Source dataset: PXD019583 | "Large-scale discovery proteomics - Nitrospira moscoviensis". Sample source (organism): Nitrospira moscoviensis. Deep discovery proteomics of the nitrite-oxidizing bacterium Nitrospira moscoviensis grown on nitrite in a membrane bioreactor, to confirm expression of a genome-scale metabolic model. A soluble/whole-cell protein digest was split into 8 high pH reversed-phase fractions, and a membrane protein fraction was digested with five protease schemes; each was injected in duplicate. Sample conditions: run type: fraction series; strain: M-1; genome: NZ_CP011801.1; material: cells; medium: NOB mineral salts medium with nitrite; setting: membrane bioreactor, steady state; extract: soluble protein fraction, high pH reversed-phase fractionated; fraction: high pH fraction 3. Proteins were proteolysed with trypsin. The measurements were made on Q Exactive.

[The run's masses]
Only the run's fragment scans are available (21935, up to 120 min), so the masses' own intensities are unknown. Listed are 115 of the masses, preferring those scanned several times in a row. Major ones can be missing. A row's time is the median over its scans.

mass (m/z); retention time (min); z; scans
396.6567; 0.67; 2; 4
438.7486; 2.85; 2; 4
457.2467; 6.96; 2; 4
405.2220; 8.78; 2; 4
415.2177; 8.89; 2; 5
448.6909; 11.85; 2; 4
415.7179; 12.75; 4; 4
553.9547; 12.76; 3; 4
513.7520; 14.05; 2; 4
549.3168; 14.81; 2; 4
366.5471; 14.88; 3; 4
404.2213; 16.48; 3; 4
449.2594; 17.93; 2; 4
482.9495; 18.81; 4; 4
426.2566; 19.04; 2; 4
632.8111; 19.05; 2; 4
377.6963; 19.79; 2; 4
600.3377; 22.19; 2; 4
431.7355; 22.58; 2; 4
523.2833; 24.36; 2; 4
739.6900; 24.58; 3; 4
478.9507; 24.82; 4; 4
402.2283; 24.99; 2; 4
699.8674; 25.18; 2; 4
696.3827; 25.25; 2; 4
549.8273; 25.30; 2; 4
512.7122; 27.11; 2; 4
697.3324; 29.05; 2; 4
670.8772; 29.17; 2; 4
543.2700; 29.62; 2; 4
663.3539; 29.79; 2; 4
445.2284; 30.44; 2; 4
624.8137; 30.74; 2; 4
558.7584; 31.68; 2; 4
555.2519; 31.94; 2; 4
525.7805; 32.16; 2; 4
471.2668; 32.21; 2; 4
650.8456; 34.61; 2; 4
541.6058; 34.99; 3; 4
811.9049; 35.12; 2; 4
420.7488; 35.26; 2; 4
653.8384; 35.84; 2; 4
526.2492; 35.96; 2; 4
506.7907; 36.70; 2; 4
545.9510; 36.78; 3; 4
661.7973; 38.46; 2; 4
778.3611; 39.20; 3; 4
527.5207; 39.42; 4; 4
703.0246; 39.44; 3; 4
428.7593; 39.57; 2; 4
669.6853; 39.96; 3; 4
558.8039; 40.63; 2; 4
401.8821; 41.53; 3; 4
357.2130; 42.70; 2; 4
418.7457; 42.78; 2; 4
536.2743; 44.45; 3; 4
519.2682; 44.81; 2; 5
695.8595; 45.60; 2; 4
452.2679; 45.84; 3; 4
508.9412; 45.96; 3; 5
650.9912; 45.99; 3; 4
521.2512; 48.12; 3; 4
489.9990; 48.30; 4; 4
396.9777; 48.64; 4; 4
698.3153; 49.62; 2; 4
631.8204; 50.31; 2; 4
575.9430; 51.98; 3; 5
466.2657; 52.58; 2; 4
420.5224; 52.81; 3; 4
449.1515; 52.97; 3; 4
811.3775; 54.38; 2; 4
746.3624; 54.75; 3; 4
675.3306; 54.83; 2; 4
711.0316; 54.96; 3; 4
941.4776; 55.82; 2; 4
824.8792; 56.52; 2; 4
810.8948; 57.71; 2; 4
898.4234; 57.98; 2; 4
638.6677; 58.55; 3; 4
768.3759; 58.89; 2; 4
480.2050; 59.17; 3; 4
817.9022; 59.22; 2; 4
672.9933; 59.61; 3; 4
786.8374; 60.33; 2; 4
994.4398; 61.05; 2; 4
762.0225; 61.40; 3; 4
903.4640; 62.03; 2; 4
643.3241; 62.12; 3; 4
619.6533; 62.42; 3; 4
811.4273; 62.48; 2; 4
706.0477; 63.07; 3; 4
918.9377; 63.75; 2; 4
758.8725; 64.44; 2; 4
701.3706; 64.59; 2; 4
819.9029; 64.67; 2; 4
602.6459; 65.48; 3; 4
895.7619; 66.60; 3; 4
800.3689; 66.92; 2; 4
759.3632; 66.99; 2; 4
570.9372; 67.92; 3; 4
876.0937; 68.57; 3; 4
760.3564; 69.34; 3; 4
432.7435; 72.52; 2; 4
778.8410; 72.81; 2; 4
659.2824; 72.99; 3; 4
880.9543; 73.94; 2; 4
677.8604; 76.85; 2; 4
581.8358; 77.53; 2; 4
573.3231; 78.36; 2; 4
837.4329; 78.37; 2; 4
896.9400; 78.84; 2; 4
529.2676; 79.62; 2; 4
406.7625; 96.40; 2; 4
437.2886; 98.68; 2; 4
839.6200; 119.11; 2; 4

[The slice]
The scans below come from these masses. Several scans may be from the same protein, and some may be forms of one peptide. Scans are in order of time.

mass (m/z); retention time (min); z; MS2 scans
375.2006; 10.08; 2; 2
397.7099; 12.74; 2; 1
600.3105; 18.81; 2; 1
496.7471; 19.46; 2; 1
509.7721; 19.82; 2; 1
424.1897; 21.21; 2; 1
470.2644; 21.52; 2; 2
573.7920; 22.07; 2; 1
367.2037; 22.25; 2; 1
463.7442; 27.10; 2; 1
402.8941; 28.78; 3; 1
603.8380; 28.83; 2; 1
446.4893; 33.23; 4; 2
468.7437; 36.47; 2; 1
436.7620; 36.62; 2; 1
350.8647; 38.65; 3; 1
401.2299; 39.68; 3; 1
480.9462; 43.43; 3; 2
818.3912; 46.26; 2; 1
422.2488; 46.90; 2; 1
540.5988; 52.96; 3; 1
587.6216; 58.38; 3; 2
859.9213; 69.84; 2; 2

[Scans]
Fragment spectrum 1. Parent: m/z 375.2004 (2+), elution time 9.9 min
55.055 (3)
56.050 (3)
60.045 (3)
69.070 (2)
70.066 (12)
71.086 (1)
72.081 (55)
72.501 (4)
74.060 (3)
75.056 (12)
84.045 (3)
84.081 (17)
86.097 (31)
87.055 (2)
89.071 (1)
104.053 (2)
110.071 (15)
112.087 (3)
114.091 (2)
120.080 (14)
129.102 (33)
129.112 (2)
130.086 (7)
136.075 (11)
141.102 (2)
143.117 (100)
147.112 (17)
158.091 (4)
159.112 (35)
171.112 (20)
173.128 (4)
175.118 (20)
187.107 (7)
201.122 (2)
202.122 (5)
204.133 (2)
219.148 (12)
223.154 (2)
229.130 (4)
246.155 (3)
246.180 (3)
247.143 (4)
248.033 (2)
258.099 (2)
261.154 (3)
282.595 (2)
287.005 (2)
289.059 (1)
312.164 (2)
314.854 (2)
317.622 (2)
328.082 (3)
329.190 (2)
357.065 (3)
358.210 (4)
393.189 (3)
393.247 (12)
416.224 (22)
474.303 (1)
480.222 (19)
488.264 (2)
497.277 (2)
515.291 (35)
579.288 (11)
Peak labels:
60.045 → immonium S
72.081 → immonium V
86.097 → immonium L/I
104.053 → immonium M
112.087 → immonium R-NH3
129.112 → immonium R
143.117 → a2
158.091 → y1-NH3
159.112 → int VS-CO
171.112 → b2
175.118 → y1
187.107 → int VS
229.130 → y2-NH3
246.155 → y2
329.190 → y3-CH4SO
393.189 → y3
416.224 → y4-CH4SO
480.222 → y4
515.291 → y5-CH4SO
579.288 → y5
Peptide: GIVSM[Oxidation]AR - confident, 99%

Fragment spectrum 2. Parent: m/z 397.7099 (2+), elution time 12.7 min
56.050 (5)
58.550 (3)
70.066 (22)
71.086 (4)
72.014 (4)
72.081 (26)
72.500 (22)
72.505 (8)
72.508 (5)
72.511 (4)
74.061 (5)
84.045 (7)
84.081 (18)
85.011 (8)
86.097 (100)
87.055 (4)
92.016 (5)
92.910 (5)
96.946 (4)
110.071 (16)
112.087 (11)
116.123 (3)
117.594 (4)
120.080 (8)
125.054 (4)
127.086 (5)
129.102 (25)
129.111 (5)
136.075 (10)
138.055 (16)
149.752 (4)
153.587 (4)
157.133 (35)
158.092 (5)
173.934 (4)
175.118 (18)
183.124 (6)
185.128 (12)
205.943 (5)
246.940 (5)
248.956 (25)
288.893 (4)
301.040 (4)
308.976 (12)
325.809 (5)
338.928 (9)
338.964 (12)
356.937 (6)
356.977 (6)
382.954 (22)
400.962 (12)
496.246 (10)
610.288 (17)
Peak labels:
86.097 → immonium L/I
87.055 → immonium N
112.087 → immonium R-NH3
120.080 → immonium F
157.133 → a2
158.092 → y1-NH3
175.118 → y1
185.128 → b2
496.246 → y4
610.288 → y5
Peptide: LANSSFR - likely, 80%

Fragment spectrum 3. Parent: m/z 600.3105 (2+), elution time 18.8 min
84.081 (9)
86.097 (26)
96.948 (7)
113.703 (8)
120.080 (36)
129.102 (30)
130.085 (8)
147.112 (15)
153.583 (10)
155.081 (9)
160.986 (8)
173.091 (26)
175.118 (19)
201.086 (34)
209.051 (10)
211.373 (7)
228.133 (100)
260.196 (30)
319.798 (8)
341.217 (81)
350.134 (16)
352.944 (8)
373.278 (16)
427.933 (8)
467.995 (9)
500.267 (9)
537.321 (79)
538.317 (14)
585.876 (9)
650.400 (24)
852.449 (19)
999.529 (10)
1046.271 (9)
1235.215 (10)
Peak labels:
84.081 → immonium K-NH3
86.097 → immonium L/I
120.080 → immonium F
173.091 → a2
175.118 → y1
201.086 → b2
350.134 → int FSD
500.267 → y8 2+
537.321 → y4
650.400 → y5
852.449 → y7
999.529 → y8
Peptide: AEFSDIPHKR - probable, 90%

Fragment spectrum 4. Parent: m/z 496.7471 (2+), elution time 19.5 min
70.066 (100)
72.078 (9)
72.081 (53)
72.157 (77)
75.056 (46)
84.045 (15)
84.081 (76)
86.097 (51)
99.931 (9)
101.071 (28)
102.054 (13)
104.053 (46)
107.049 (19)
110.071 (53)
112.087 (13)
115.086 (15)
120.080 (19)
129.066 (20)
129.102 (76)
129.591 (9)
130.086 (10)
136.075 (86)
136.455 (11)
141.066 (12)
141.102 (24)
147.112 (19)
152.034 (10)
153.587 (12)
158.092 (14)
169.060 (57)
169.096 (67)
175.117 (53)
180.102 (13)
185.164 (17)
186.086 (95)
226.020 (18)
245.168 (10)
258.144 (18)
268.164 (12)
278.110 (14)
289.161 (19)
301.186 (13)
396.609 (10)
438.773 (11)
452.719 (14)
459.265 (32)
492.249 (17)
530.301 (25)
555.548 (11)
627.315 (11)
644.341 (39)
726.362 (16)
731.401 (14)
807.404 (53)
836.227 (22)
Peak labels:
84.045 → immonium Q-NH3
86.097 → immonium L/I
101.071 → immonium Q
112.087 → immonium R-NH3
136.075 → immonium Y
158.092 → a2
169.060 → b2-NH3
175.117 → y1
186.086 → b2
289.161 → y3
459.265 → y5
530.301 → y6
627.315 → y7-NH3
644.341 → y7
807.404 → y8
Peptide: GQYNAGLGGR - confident, 99%

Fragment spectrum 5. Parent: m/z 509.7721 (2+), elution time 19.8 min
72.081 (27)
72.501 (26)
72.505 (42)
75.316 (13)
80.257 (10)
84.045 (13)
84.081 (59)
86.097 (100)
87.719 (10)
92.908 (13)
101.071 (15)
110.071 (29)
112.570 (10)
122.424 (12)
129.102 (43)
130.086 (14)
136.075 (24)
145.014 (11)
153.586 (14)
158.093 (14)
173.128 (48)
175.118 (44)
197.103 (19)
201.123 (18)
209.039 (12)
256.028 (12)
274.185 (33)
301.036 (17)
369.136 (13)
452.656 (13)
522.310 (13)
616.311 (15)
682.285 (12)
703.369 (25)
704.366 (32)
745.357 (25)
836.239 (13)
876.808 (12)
Peak labels:
72.081 → immonium V
84.045 → immonium E-H2O
158.093 → y1-NH3
175.118 → y1
197.103 → b2-NH3
274.185 → y2
616.311 → b6
704.366 → y6
745.357 → b7
Peptide: GRTPGFEVR - confident, 98%

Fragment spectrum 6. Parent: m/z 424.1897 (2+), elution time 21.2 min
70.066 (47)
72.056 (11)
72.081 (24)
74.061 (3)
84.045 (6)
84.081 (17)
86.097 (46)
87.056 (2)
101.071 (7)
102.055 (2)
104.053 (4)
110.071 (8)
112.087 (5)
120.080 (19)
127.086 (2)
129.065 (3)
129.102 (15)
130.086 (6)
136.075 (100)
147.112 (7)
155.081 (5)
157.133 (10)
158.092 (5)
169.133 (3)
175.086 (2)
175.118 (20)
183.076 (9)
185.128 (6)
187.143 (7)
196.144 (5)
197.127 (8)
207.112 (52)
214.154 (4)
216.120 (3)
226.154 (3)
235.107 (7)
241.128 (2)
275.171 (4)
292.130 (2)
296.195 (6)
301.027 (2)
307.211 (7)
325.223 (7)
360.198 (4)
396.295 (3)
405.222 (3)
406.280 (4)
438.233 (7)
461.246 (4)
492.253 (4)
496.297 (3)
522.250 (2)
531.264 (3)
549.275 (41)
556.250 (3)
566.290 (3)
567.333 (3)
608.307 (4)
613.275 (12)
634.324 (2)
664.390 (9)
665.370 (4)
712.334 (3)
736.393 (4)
Peak labels:
104.053 → immonium M
112.087 → immonium R-NH3
120.080 → immonium F
136.075 → immonium Y
158.092 → y1-NH3
175.118 → y1
207.112 → a2
235.107 → b2
292.130 → b3
405.222 → y3-CH4SO
492.253 → y4-CH4SO
549.275 → y5-CH4SO
556.250 → y4
613.275 → y5
Peptide: AYGSFM[Oxidation]R - probable, 85%

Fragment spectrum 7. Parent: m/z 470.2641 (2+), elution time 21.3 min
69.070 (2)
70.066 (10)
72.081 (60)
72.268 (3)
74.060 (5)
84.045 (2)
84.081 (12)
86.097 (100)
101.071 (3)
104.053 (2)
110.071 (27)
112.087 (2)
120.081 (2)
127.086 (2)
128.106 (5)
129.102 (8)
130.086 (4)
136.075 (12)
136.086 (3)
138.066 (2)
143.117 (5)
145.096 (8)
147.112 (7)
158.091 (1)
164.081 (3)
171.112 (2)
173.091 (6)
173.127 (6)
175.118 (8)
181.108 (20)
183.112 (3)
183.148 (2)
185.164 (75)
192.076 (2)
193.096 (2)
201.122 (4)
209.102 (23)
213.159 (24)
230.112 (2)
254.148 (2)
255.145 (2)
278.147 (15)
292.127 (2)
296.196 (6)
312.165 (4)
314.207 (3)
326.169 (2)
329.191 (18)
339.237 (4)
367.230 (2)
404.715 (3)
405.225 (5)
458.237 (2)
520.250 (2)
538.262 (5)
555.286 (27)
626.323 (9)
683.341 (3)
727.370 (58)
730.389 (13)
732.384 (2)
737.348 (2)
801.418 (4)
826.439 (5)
Peak labels:
70.066 → immonium P
72.081 → immonium V
74.060 → immonium T
84.045 → immonium E-H2O
86.097 → immonium L/I
112.087 → immonium R-NH3
145.096 → int TA-CO
158.091 → y1-NH3
173.091 → int TA
173.127 → int VT-CO
175.118 → y1
183.112 → int VT-H2O
185.164 → a2
201.122 → int VT
213.159 → b2
255.145 → y2-NH3
278.147 → y5 2+
296.196 → b3-H2O
312.165 → y3-NH3
314.207 → b3
329.191 → y3
367.230 → b4-H2O
404.715 → y8-H2O 2+
458.237 → y4
538.262 → y5-NH3
555.286 → y5
626.323 → y6
727.370 → y7
826.439 → y8
Peptide: IVTAPEGPR - confident, 99%

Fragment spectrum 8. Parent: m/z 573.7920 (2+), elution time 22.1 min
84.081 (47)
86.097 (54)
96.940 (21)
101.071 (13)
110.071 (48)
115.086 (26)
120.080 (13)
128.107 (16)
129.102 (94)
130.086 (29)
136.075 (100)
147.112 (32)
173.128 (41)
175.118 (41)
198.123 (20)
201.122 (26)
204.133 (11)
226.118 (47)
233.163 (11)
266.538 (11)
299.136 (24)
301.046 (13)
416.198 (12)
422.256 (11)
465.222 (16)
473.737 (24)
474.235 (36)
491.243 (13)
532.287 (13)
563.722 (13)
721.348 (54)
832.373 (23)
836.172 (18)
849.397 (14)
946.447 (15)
Peak labels:
84.081 → immonium K-NH3
101.071 → immonium Q
129.102 → y1-H2O
130.086 → y1-NH3
147.112 → y1
173.128 → a2
201.122 → b2
416.198 → y7-H2O 2+
465.222 → y8-NH3 2+
473.737 → y8 2+
491.243 → y4
721.348 → y6
832.373 → y7-NH3
849.397 → y7
946.447 → y8
Peptide: VTPQMVDQTK - confident, 99%

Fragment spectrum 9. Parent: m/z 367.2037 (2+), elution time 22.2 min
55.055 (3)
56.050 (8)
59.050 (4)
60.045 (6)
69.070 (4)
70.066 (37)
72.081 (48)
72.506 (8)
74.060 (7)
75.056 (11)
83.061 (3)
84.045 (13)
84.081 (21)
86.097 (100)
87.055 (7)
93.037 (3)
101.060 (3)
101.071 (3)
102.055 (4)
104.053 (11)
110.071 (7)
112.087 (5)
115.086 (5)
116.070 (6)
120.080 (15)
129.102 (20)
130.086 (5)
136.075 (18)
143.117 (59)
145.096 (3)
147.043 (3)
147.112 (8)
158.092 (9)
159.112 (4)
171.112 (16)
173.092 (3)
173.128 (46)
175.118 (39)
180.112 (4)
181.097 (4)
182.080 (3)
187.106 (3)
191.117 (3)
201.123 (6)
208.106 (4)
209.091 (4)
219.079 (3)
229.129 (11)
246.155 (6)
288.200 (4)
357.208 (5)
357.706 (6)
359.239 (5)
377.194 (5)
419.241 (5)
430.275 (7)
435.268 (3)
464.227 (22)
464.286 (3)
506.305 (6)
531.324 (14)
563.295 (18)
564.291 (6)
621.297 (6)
Relative to scan 1, this peptide measures about 15.99 Da lighter. Shared peaks include that scan's b2, y1 and y2. Moved by the same mass: scan 1's y3 to 377.194, y4 to 464.227, y5 to 563.295.
Peak labels:
60.045 → immonium S
72.081 → immonium V
86.097 → immonium L/I
104.053 → immonium M
112.087 → immonium R-NH3
143.117 → a2
158.092 → y1-NH3
159.112 → int VS-CO
171.112 → b2
175.118 → y1
187.106 → int VS
219.079 → int SM
229.129 → y2-NH3
246.155 → y2
357.208 → b4
377.194 → y3
464.227 → y4
563.295 → y5
Peptide: GIVSMAR - confident, 98%

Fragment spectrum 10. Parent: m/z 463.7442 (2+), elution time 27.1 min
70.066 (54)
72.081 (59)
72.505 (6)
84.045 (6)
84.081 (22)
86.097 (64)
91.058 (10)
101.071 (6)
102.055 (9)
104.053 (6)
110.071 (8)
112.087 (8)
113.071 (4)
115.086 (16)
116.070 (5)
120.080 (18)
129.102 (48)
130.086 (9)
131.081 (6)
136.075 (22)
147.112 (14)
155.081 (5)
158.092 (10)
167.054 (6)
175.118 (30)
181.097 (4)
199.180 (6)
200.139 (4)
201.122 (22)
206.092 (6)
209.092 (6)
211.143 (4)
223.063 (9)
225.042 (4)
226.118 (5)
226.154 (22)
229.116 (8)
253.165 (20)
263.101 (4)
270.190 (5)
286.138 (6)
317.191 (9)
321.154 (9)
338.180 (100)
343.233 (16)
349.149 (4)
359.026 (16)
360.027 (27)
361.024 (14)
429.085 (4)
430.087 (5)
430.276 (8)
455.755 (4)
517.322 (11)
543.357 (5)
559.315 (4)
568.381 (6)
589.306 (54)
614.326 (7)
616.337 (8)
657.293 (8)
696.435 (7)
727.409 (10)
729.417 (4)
Peak labels:
86.097 → immonium L/I
112.087 → immonium R-NH3
120.080 → immonium F
136.075 → immonium Y
158.092 → y1-NH3
175.118 → y1
253.165 → b2-NH3
270.190 → b2
321.154 → y2-NH3
338.180 → y2
589.306 → b5
657.293 → y5
Peptide: LRGFDYR - possible, 55%

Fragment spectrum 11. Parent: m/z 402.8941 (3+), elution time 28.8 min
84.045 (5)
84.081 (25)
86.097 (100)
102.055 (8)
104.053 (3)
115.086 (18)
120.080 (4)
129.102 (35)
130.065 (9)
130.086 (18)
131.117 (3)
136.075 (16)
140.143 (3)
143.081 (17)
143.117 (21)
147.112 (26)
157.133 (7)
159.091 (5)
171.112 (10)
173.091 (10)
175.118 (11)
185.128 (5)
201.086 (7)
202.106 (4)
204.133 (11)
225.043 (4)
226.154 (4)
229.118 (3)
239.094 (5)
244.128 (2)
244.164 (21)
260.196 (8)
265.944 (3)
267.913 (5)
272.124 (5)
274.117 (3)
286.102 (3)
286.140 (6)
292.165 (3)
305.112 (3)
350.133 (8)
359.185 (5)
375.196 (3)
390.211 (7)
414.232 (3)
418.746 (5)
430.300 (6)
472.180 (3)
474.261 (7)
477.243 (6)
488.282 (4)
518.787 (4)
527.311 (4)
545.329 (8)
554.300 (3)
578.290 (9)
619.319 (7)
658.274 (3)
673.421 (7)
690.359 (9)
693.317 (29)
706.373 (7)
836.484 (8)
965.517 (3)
Peak labels:
84.045 → immonium E-H2O
84.081 → immonium K-NH3
86.097 → immonium L/I
102.055 → immonium E
115.086 → int AA-CO
129.102 → y1-H2O
130.086 → y1-NH3
136.075 → immonium Y
143.081 → int AA
143.117 → a2
147.112 → y1
171.112 → b2
173.091 → int AE-CO
201.086 → int AE
244.128 → int KD
260.196 → y2
272.124 → int AAE
286.140 → int DGI
292.165 → int YK
414.232 → int KDGI
418.746 → y7 2+
430.300 → y4
474.261 → y8-H2O 2+
518.787 → y9 2+
527.311 → y5-H2O
545.329 → y5
554.300 → y10 2+
673.421 → y6
836.484 → y7
965.517 → y8
Peptide: VAAEYKDGILK - confident, 99%

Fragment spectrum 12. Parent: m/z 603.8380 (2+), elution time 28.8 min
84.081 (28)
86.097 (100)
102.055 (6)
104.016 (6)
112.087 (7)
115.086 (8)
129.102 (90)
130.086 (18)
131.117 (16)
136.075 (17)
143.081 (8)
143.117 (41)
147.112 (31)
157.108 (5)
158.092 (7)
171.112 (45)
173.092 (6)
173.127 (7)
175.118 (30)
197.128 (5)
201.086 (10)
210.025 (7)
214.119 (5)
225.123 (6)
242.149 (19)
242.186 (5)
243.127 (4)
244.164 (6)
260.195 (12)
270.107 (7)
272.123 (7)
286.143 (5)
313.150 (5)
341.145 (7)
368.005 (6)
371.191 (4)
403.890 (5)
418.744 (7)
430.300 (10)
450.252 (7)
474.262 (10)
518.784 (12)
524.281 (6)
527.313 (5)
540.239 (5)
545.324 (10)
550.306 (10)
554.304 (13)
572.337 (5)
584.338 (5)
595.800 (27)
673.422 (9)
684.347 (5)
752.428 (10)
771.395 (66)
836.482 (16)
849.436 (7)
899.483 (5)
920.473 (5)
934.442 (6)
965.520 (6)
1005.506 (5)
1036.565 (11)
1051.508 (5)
The same neutral mass as scan 11, at another charge and at about the same time. Shared peaks include that scan's y4, y5, y6, y7, y7 2+, y8, y9 2+ and y10 2+.
Peak labels:
84.081 → immonium K-NH3
86.097 → immonium L/I
102.055 → immonium E
115.086 → int AA-CO
129.102 → y1-H2O
130.086 → y1-NH3
136.075 → immonium Y
143.081 → int AA
143.117 → a2
147.112 → y1
171.112 → b2
173.092 → int AE-CO
201.086 → int AE
242.149 → b3
242.186 → y2-H2O
260.195 → y2
272.123 → int AAE
371.191 → b4
418.744 → y7 2+
430.300 → y4
474.262 → y8-H2O 2+
518.784 → y9 2+
527.313 → y5-H2O
545.324 → y5
554.304 → y10 2+
673.422 → y6
836.482 → y7
965.520 → y8
1036.565 → y9
Peptide: VAAEYKDGILK - confident, 99%
Further peaks fit a co-eluting peptide: RMAPVESYVR/2 at m/z 604.31, with y1 175.118, y4 524.281, b6 684.347, y8 920.473, b8 934.442

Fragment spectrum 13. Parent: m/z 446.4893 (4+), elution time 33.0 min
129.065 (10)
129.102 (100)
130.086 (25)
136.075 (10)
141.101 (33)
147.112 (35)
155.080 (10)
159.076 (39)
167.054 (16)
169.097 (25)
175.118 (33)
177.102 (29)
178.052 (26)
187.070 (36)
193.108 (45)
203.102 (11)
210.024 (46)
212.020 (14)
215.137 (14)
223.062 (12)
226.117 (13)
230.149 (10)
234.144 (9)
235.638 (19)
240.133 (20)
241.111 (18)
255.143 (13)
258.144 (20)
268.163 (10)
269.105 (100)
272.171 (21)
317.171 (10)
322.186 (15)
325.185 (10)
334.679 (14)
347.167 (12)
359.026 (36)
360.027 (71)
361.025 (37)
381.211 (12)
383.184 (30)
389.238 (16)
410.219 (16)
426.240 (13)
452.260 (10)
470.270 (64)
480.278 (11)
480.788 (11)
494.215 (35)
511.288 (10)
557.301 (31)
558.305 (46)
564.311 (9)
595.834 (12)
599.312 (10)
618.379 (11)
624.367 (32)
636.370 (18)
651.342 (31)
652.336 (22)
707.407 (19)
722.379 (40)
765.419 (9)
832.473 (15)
Peak labels:
129.102 → y1-H2O
130.086 → y1-NH3
147.112 → y1
241.111 → a2
258.144 → y2-H2O
269.105 → b2
325.185 → int PQV
389.238 → y3
480.788 → y8 2+
494.215 → b4
595.834 → y10 2+
618.379 → y5
832.473 → y7
Peptide: HMPQVTEKDVTKLEK - confident, 99%

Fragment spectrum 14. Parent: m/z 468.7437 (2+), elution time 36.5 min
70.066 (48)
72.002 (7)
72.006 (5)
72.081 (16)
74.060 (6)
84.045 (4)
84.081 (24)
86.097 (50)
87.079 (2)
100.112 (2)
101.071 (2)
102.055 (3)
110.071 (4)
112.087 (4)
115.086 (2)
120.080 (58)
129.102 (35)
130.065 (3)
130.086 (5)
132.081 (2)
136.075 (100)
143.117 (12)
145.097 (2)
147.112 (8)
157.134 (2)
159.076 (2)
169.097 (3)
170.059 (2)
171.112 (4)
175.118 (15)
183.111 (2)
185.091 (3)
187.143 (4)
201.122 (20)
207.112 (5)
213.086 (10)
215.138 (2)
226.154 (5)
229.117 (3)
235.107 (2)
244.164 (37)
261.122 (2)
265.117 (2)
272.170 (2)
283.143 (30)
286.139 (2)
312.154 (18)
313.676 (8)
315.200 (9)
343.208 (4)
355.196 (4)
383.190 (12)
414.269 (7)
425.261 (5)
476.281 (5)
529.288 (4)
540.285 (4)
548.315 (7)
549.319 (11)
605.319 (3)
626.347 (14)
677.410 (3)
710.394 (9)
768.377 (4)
Peak labels:
70.066 → immonium P
72.081 → immonium V
84.081 → immonium K-NH3
120.080 → immonium F
129.102 → y1-H2O
130.086 → y1-NH3
136.075 → immonium Y
143.117 → int VA-CO
147.112 → y1
169.097 → int AP
171.112 → int VA
185.091 → int PD-CO
213.086 → int PD
226.154 → y2-H2O
244.164 → y2
261.122 → int YP
283.143 → a2
286.139 → int DVA
312.154 → int PDV
313.676 → y6 2+
315.200 → y3
383.190 → int PDVA
414.269 → y4
529.288 → y5
626.347 → y6
Peptide: FYPDVAPK - confident, 99%

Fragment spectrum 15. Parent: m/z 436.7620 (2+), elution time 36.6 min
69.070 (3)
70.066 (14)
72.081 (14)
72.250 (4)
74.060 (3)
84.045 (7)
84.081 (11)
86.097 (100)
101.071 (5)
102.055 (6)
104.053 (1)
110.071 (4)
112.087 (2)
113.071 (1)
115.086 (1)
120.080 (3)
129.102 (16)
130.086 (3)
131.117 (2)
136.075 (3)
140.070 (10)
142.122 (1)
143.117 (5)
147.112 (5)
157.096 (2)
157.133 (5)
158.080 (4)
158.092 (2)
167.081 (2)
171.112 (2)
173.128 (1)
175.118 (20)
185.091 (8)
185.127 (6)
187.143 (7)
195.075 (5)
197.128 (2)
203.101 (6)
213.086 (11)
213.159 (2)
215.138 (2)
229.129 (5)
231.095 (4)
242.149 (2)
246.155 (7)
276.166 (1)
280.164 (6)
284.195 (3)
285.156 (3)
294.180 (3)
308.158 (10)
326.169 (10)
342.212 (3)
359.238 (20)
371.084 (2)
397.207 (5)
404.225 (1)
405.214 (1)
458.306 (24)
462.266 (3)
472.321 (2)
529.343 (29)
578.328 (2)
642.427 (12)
Peak labels:
72.081 → immonium V
74.060 → immonium T
84.045 → immonium E-H2O
86.097 → immonium L/I
102.055 → a1
112.087 → immonium R-NH3
143.117 → int AV-CO
157.133 → int LA-CO
158.092 → y1-NH3
171.112 → int AV
175.118 → y1
185.127 → int LA
187.143 → int TL-CO
197.128 → int TL-H2O
203.101 → a2
213.086 → b2-H2O
213.159 → int VL
215.138 → int TL
229.129 → y2-NH3
231.095 → b2
246.155 → y2
284.195 → int LAV
326.169 → b3-H2O
342.212 → y3-NH3
359.238 → y3
397.207 → b4-H2O
458.306 → y4
529.343 → y5
642.427 → y6
Peptide: ETLAVLAR - confident, 99%

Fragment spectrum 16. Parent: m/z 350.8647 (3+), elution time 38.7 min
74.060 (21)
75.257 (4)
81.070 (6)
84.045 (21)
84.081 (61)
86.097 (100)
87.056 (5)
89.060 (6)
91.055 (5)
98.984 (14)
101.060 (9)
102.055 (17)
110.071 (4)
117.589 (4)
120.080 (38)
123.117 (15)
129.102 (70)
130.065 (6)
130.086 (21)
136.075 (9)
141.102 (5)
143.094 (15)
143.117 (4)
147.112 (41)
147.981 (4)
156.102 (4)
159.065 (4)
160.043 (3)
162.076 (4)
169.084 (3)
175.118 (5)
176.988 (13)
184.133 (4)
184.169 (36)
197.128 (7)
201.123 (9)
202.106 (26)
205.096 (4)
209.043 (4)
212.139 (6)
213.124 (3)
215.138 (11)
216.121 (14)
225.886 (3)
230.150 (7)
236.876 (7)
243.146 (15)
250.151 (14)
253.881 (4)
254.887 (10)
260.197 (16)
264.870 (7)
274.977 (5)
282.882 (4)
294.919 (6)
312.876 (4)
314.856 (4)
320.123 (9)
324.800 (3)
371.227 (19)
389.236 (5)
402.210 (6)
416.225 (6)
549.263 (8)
Peak labels:
74.060 → y1 2+
84.045 → immonium E-H2O
84.081 → immonium K-NH3
86.097 → immonium L/I
102.055 → immonium E
120.080 → immonium F
129.102 → y1-H2O
130.086 → y1-NH3
147.112 → y1
212.139 → b2-H2O
213.124 → b2-NH3
230.150 → b2
260.197 → y2
320.123 → int FGD
371.227 → y3-H2O
389.236 → y3
416.225 → b4-H2O
549.263 → b5
Peptide: TKFGDIEIK - confident, 99%

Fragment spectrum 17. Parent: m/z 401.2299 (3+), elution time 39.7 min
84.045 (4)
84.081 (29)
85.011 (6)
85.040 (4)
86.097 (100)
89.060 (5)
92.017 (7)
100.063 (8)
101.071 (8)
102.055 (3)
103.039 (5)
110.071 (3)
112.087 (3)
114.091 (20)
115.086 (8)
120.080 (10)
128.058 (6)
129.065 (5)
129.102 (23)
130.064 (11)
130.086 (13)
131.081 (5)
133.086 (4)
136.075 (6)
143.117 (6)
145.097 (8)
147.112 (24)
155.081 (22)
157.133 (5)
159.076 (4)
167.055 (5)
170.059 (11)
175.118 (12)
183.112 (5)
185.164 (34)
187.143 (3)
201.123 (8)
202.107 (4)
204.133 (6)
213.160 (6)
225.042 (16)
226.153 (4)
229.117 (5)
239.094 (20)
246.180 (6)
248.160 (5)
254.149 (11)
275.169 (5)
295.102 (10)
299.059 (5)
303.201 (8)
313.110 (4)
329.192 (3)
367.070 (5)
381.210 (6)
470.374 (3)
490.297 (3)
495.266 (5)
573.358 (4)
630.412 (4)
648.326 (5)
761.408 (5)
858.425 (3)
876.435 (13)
Peak labels:
84.045 → immonium E-H2O
84.081 → immonium K-NH3
86.097 → immonium L/I
102.055 → immonium E
112.087 → immonium R-NH3
129.102 → y1-H2O
130.086 → y1-NH3
147.112 → y1
185.164 → a2
213.160 → b2
248.160 → y2
381.210 → y6 2+
495.266 → y8 2+
648.326 → y5
761.408 → y6
858.425 → y7-H2O
876.435 → y7
Peptide: LVLDLDRETK - confident, 99%

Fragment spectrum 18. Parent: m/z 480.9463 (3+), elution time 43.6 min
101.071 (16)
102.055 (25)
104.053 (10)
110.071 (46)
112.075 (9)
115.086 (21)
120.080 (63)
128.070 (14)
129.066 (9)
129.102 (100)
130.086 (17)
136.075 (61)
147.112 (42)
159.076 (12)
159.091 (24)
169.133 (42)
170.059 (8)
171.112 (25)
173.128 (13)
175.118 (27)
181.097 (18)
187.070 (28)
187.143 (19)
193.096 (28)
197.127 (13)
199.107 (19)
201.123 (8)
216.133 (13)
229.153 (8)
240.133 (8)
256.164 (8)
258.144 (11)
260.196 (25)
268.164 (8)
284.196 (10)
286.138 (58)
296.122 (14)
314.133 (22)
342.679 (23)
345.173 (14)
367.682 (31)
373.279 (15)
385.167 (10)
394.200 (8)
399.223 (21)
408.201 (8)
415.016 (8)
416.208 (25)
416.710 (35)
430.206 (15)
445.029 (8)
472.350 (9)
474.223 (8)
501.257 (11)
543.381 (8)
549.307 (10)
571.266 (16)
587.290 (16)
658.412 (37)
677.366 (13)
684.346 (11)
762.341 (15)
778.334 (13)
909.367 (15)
Peak labels:
102.055 → immonium E
129.102 → y1-H2O
130.086 → y1-NH3
147.112 → y1
173.128 → a2
187.143 → y3 2+
201.123 → b2
260.196 → y2
342.679 → b6 2+
373.279 → y3
472.350 → y4
543.381 → y5
587.290 → b5
658.412 → y6
684.346 → b6
Peptide: LSKEEPVDAVLIK - confident, 99%

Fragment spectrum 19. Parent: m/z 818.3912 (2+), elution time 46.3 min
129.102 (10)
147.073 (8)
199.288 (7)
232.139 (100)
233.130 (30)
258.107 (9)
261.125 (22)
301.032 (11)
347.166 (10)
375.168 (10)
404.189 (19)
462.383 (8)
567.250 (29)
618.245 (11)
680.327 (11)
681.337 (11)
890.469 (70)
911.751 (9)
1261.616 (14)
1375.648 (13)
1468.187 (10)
Peak labels:
232.139 → y2
233.130 → a2
258.107 → int EQ
261.125 → b2
347.166 → y3
375.168 → b3
404.189 → y4
567.250 → y5
618.245 → b5
680.327 → y6
890.469 → y8
1261.616 → y11
1375.648 → y12
Peptide: M[Oxidation]LNNEQPIIYGN[Deamidated]GR - confident, 99%

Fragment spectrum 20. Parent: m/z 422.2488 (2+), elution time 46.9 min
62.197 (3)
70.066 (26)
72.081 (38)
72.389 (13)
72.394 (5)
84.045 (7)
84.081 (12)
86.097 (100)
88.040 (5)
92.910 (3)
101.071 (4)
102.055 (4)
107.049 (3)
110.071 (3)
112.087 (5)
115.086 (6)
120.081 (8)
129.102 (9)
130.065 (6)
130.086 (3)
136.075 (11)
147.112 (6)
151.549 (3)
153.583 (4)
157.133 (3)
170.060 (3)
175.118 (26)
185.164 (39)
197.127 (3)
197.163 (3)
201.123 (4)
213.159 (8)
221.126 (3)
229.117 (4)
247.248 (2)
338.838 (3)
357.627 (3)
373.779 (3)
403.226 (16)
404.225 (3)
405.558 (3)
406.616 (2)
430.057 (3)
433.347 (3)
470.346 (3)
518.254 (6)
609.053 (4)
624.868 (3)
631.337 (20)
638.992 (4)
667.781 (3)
Against scan 17, the neutral mass is about 358.18 Da lighter. The peaks in common include that scan's b2. Shifted by that mass: that scan's y6 to 403.226 (y3 here), y7 to 518.254 (y4 here).
Peak labels:
72.081 → immonium V
86.097 → immonium L/I
88.040 → immonium D
112.087 → immonium R-NH3
175.118 → y1
185.164 → a2
201.123 → int LD-CO
213.159 → b2
229.117 → int LD
403.226 → y3
518.254 → y4
631.337 → y5
Peptide: LVLDLDR - probable, 85%

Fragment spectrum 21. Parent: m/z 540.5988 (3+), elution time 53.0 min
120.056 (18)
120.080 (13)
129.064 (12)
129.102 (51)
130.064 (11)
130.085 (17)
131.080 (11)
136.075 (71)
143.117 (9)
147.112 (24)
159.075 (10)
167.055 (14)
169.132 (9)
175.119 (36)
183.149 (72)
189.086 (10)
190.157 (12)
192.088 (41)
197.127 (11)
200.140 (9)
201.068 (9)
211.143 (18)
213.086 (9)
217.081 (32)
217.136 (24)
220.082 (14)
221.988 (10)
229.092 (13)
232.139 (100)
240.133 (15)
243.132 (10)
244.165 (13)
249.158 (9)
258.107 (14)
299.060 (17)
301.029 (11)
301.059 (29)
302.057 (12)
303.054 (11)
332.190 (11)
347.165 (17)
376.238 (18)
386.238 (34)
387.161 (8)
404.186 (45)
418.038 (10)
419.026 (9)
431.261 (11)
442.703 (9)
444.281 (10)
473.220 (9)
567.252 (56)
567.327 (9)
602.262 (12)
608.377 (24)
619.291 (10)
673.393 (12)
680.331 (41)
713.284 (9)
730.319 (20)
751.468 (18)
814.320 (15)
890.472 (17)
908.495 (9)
Relative to scan 19, the neutral mass is about 15.99 Da lighter. Shared peaks include that scan's y2, y3, y4, y5, y6 and y8. Moved by the same mass: scan 19's b5 to 602.262.
Peak labels:
136.075 → immonium Y
175.119 → y1
217.136 → a2
232.139 → y2
347.165 → y3
387.161 → y4-NH3
404.186 → y4
473.220 → b4
567.252 → y5
602.262 → b5
680.331 → y6
713.284 → b6-NH3
730.319 → b6
890.472 → y8
Peptide: MLNNEQPIIYGN[Deamidated]GR - confident, 99%

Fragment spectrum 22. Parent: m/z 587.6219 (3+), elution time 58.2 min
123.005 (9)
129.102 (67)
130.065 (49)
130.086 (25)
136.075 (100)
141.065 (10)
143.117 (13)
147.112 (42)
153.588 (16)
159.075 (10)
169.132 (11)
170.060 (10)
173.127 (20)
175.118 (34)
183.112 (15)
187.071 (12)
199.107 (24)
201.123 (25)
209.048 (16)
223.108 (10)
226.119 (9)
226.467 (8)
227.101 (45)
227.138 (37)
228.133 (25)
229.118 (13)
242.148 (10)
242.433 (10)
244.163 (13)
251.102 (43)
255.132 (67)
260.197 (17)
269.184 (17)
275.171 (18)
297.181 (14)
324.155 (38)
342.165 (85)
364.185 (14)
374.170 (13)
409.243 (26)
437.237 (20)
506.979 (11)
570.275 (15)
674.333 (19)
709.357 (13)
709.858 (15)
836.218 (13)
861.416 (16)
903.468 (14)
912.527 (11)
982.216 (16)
Peak labels:
129.102 → y1-H2O
130.086 → y1-NH3
147.112 → y1
201.123 → y2-NH3
228.133 → b2
275.171 → y3
674.333 → y11 2+
861.416 → y7
Peptide: VQGEPEFLWERDGAK - probable, 90%

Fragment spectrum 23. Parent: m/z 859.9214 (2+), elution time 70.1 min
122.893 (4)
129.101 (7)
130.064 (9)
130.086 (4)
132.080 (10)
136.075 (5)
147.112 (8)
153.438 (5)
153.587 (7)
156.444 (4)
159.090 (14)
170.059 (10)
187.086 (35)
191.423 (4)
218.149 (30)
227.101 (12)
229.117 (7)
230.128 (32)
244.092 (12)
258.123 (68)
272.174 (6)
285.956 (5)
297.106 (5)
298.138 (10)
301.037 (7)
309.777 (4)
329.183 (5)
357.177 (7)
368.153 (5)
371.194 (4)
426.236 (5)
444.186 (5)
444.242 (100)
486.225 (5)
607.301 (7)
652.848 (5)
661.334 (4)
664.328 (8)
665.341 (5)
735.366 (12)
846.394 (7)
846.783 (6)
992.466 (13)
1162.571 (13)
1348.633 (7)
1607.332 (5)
Peak labels:
129.101 → y1-H2O
130.086 → y1-NH3
136.075 → immonium Y
147.112 → y1
159.090 → immonium W
218.149 → y2
227.101 → int PE
229.117 → int ID
230.128 → a2
244.092 → int DAG
258.123 → b2
298.138 → int PEA
329.183 → y3-H2O
357.177 → int IDAG
371.194 → int IEQ
426.236 → y4-H2O
444.242 → y4
607.301 → y5
664.328 → y6
735.366 → y7
846.394 → y8-NH3
992.466 → y9
1162.571 → y11
1348.633 → y13
Peptide: AWIDAGIEQAGYPEAK - confident, 98%

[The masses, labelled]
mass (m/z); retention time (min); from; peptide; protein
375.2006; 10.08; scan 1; GIVSM[Oxidation]AR; ppiA
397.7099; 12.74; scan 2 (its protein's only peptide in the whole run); LANSSFR (uncertain); HTH cro/C1-type domain-containing protein (A0A0K2GAA3), if the peptide is right (rests on one peptide)
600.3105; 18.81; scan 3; AEFSDIPHKR; ppiA
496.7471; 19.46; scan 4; GQYNAGLGGR; Uncharacterized protein (A0A0K2GEN2)
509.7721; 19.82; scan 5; GRTPGFEVR; Uncharacterized protein (A0A0K2GEN2)
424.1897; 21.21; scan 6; AYGSFM[Oxidation]R; Heat shock protein, Hsp20 family (A0A0K2GI74)
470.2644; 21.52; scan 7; IVTAPEGPR; dat
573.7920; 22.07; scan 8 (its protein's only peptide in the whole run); VTPQMVDQTK; gidA (rests on one peptide)
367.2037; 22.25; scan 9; GIVSMAR; ppiA
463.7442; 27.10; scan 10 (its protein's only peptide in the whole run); LRGFDYR (uncertain); rpsJ, if the peptide is right (rests on one peptide)
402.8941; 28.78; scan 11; VAAEYKDGILK; Heat shock protein, Hsp20 family (A0A0K2GI74)
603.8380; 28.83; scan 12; VAAEYKDGILK; Heat shock protein, Hsp20 family (A0A0K2GI74)
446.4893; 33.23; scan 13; HMPQVTEKDVTKLEK; yvqK
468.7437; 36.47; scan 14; FYPDVAPK; ppiA
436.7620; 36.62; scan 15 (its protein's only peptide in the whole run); ETLAVLAR; Uncharacterized protein (A0A0K2GDC5) (rests on one peptide)
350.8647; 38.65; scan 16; TKFGDIEIK; ppiA
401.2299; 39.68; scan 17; LVLDLDRETK; N-acetylmuramoyl-L-alanine amidase (A0A0K2GFY4)
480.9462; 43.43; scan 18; LSKEEPVDAVLIK; yvqK
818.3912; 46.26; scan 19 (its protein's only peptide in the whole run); M[Oxidation]LNNEQPIIYGN[Deamidated]GR; Putative UDP-glucose 4-epimerase (A0A0K2GHX0) (rests on one peptide)
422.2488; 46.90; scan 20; LVLDLDR; N-acetylmuramoyl-L-alanine amidase (A0A0K2GFY4)
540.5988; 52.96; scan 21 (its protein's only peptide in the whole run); MLNNEQPIIYGN[Deamidated]GR; Putative UDP-glucose 4-epimerase (A0A0K2GHX0) (rests on one peptide)
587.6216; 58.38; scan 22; VQGEPEFLWERDGAK; yvqK
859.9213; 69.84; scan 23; AWIDAGIEQAGYPEAK; dat

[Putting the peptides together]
- Scans 1, 3, 9, 14 and 16: 4 peptides of Peptidyl-prolyl cis-trans isomerase (ppiA, A0A0K2G8B9). These scans cover residues 59-75 and 130-146 of its 210 residues.
- Scans 4 and 5: 2 peptides of Uncharacterized protein (NITMOv2_2998, A0A0K2GEN2). These scans cover residues 85-93 and 196-205 of its 306 residues.
- Scans 6, 11 and 12: 2 peptides of Heat shock protein, Hsp20 family (NITMOv2_3932, A0A0K2GI74). These scans cover residues 109-115 and 128-138 of its 157 residues.
- Scans 7 and 23: 2 peptides of D-alanine aminotransferase (dat, A0A0K2GIU1). These scans cover residues 82-97 and 202-210 of its 288 residues.
- Scans 13, 18 and 22: 3 peptides of Corrinoid adenosyltransferase (yvqK, A0A0K2GBC6). These scans cover residues 92-106, 150-162 and 181-195 of its 198 residues.
- Scans 17 and 20: 2 peptides of N-acetylmuramoyl-L-alanine amidase (NITMOv2_3464, A0A0K2GFY4). These scans cover residues 79-88 of its 423 residues.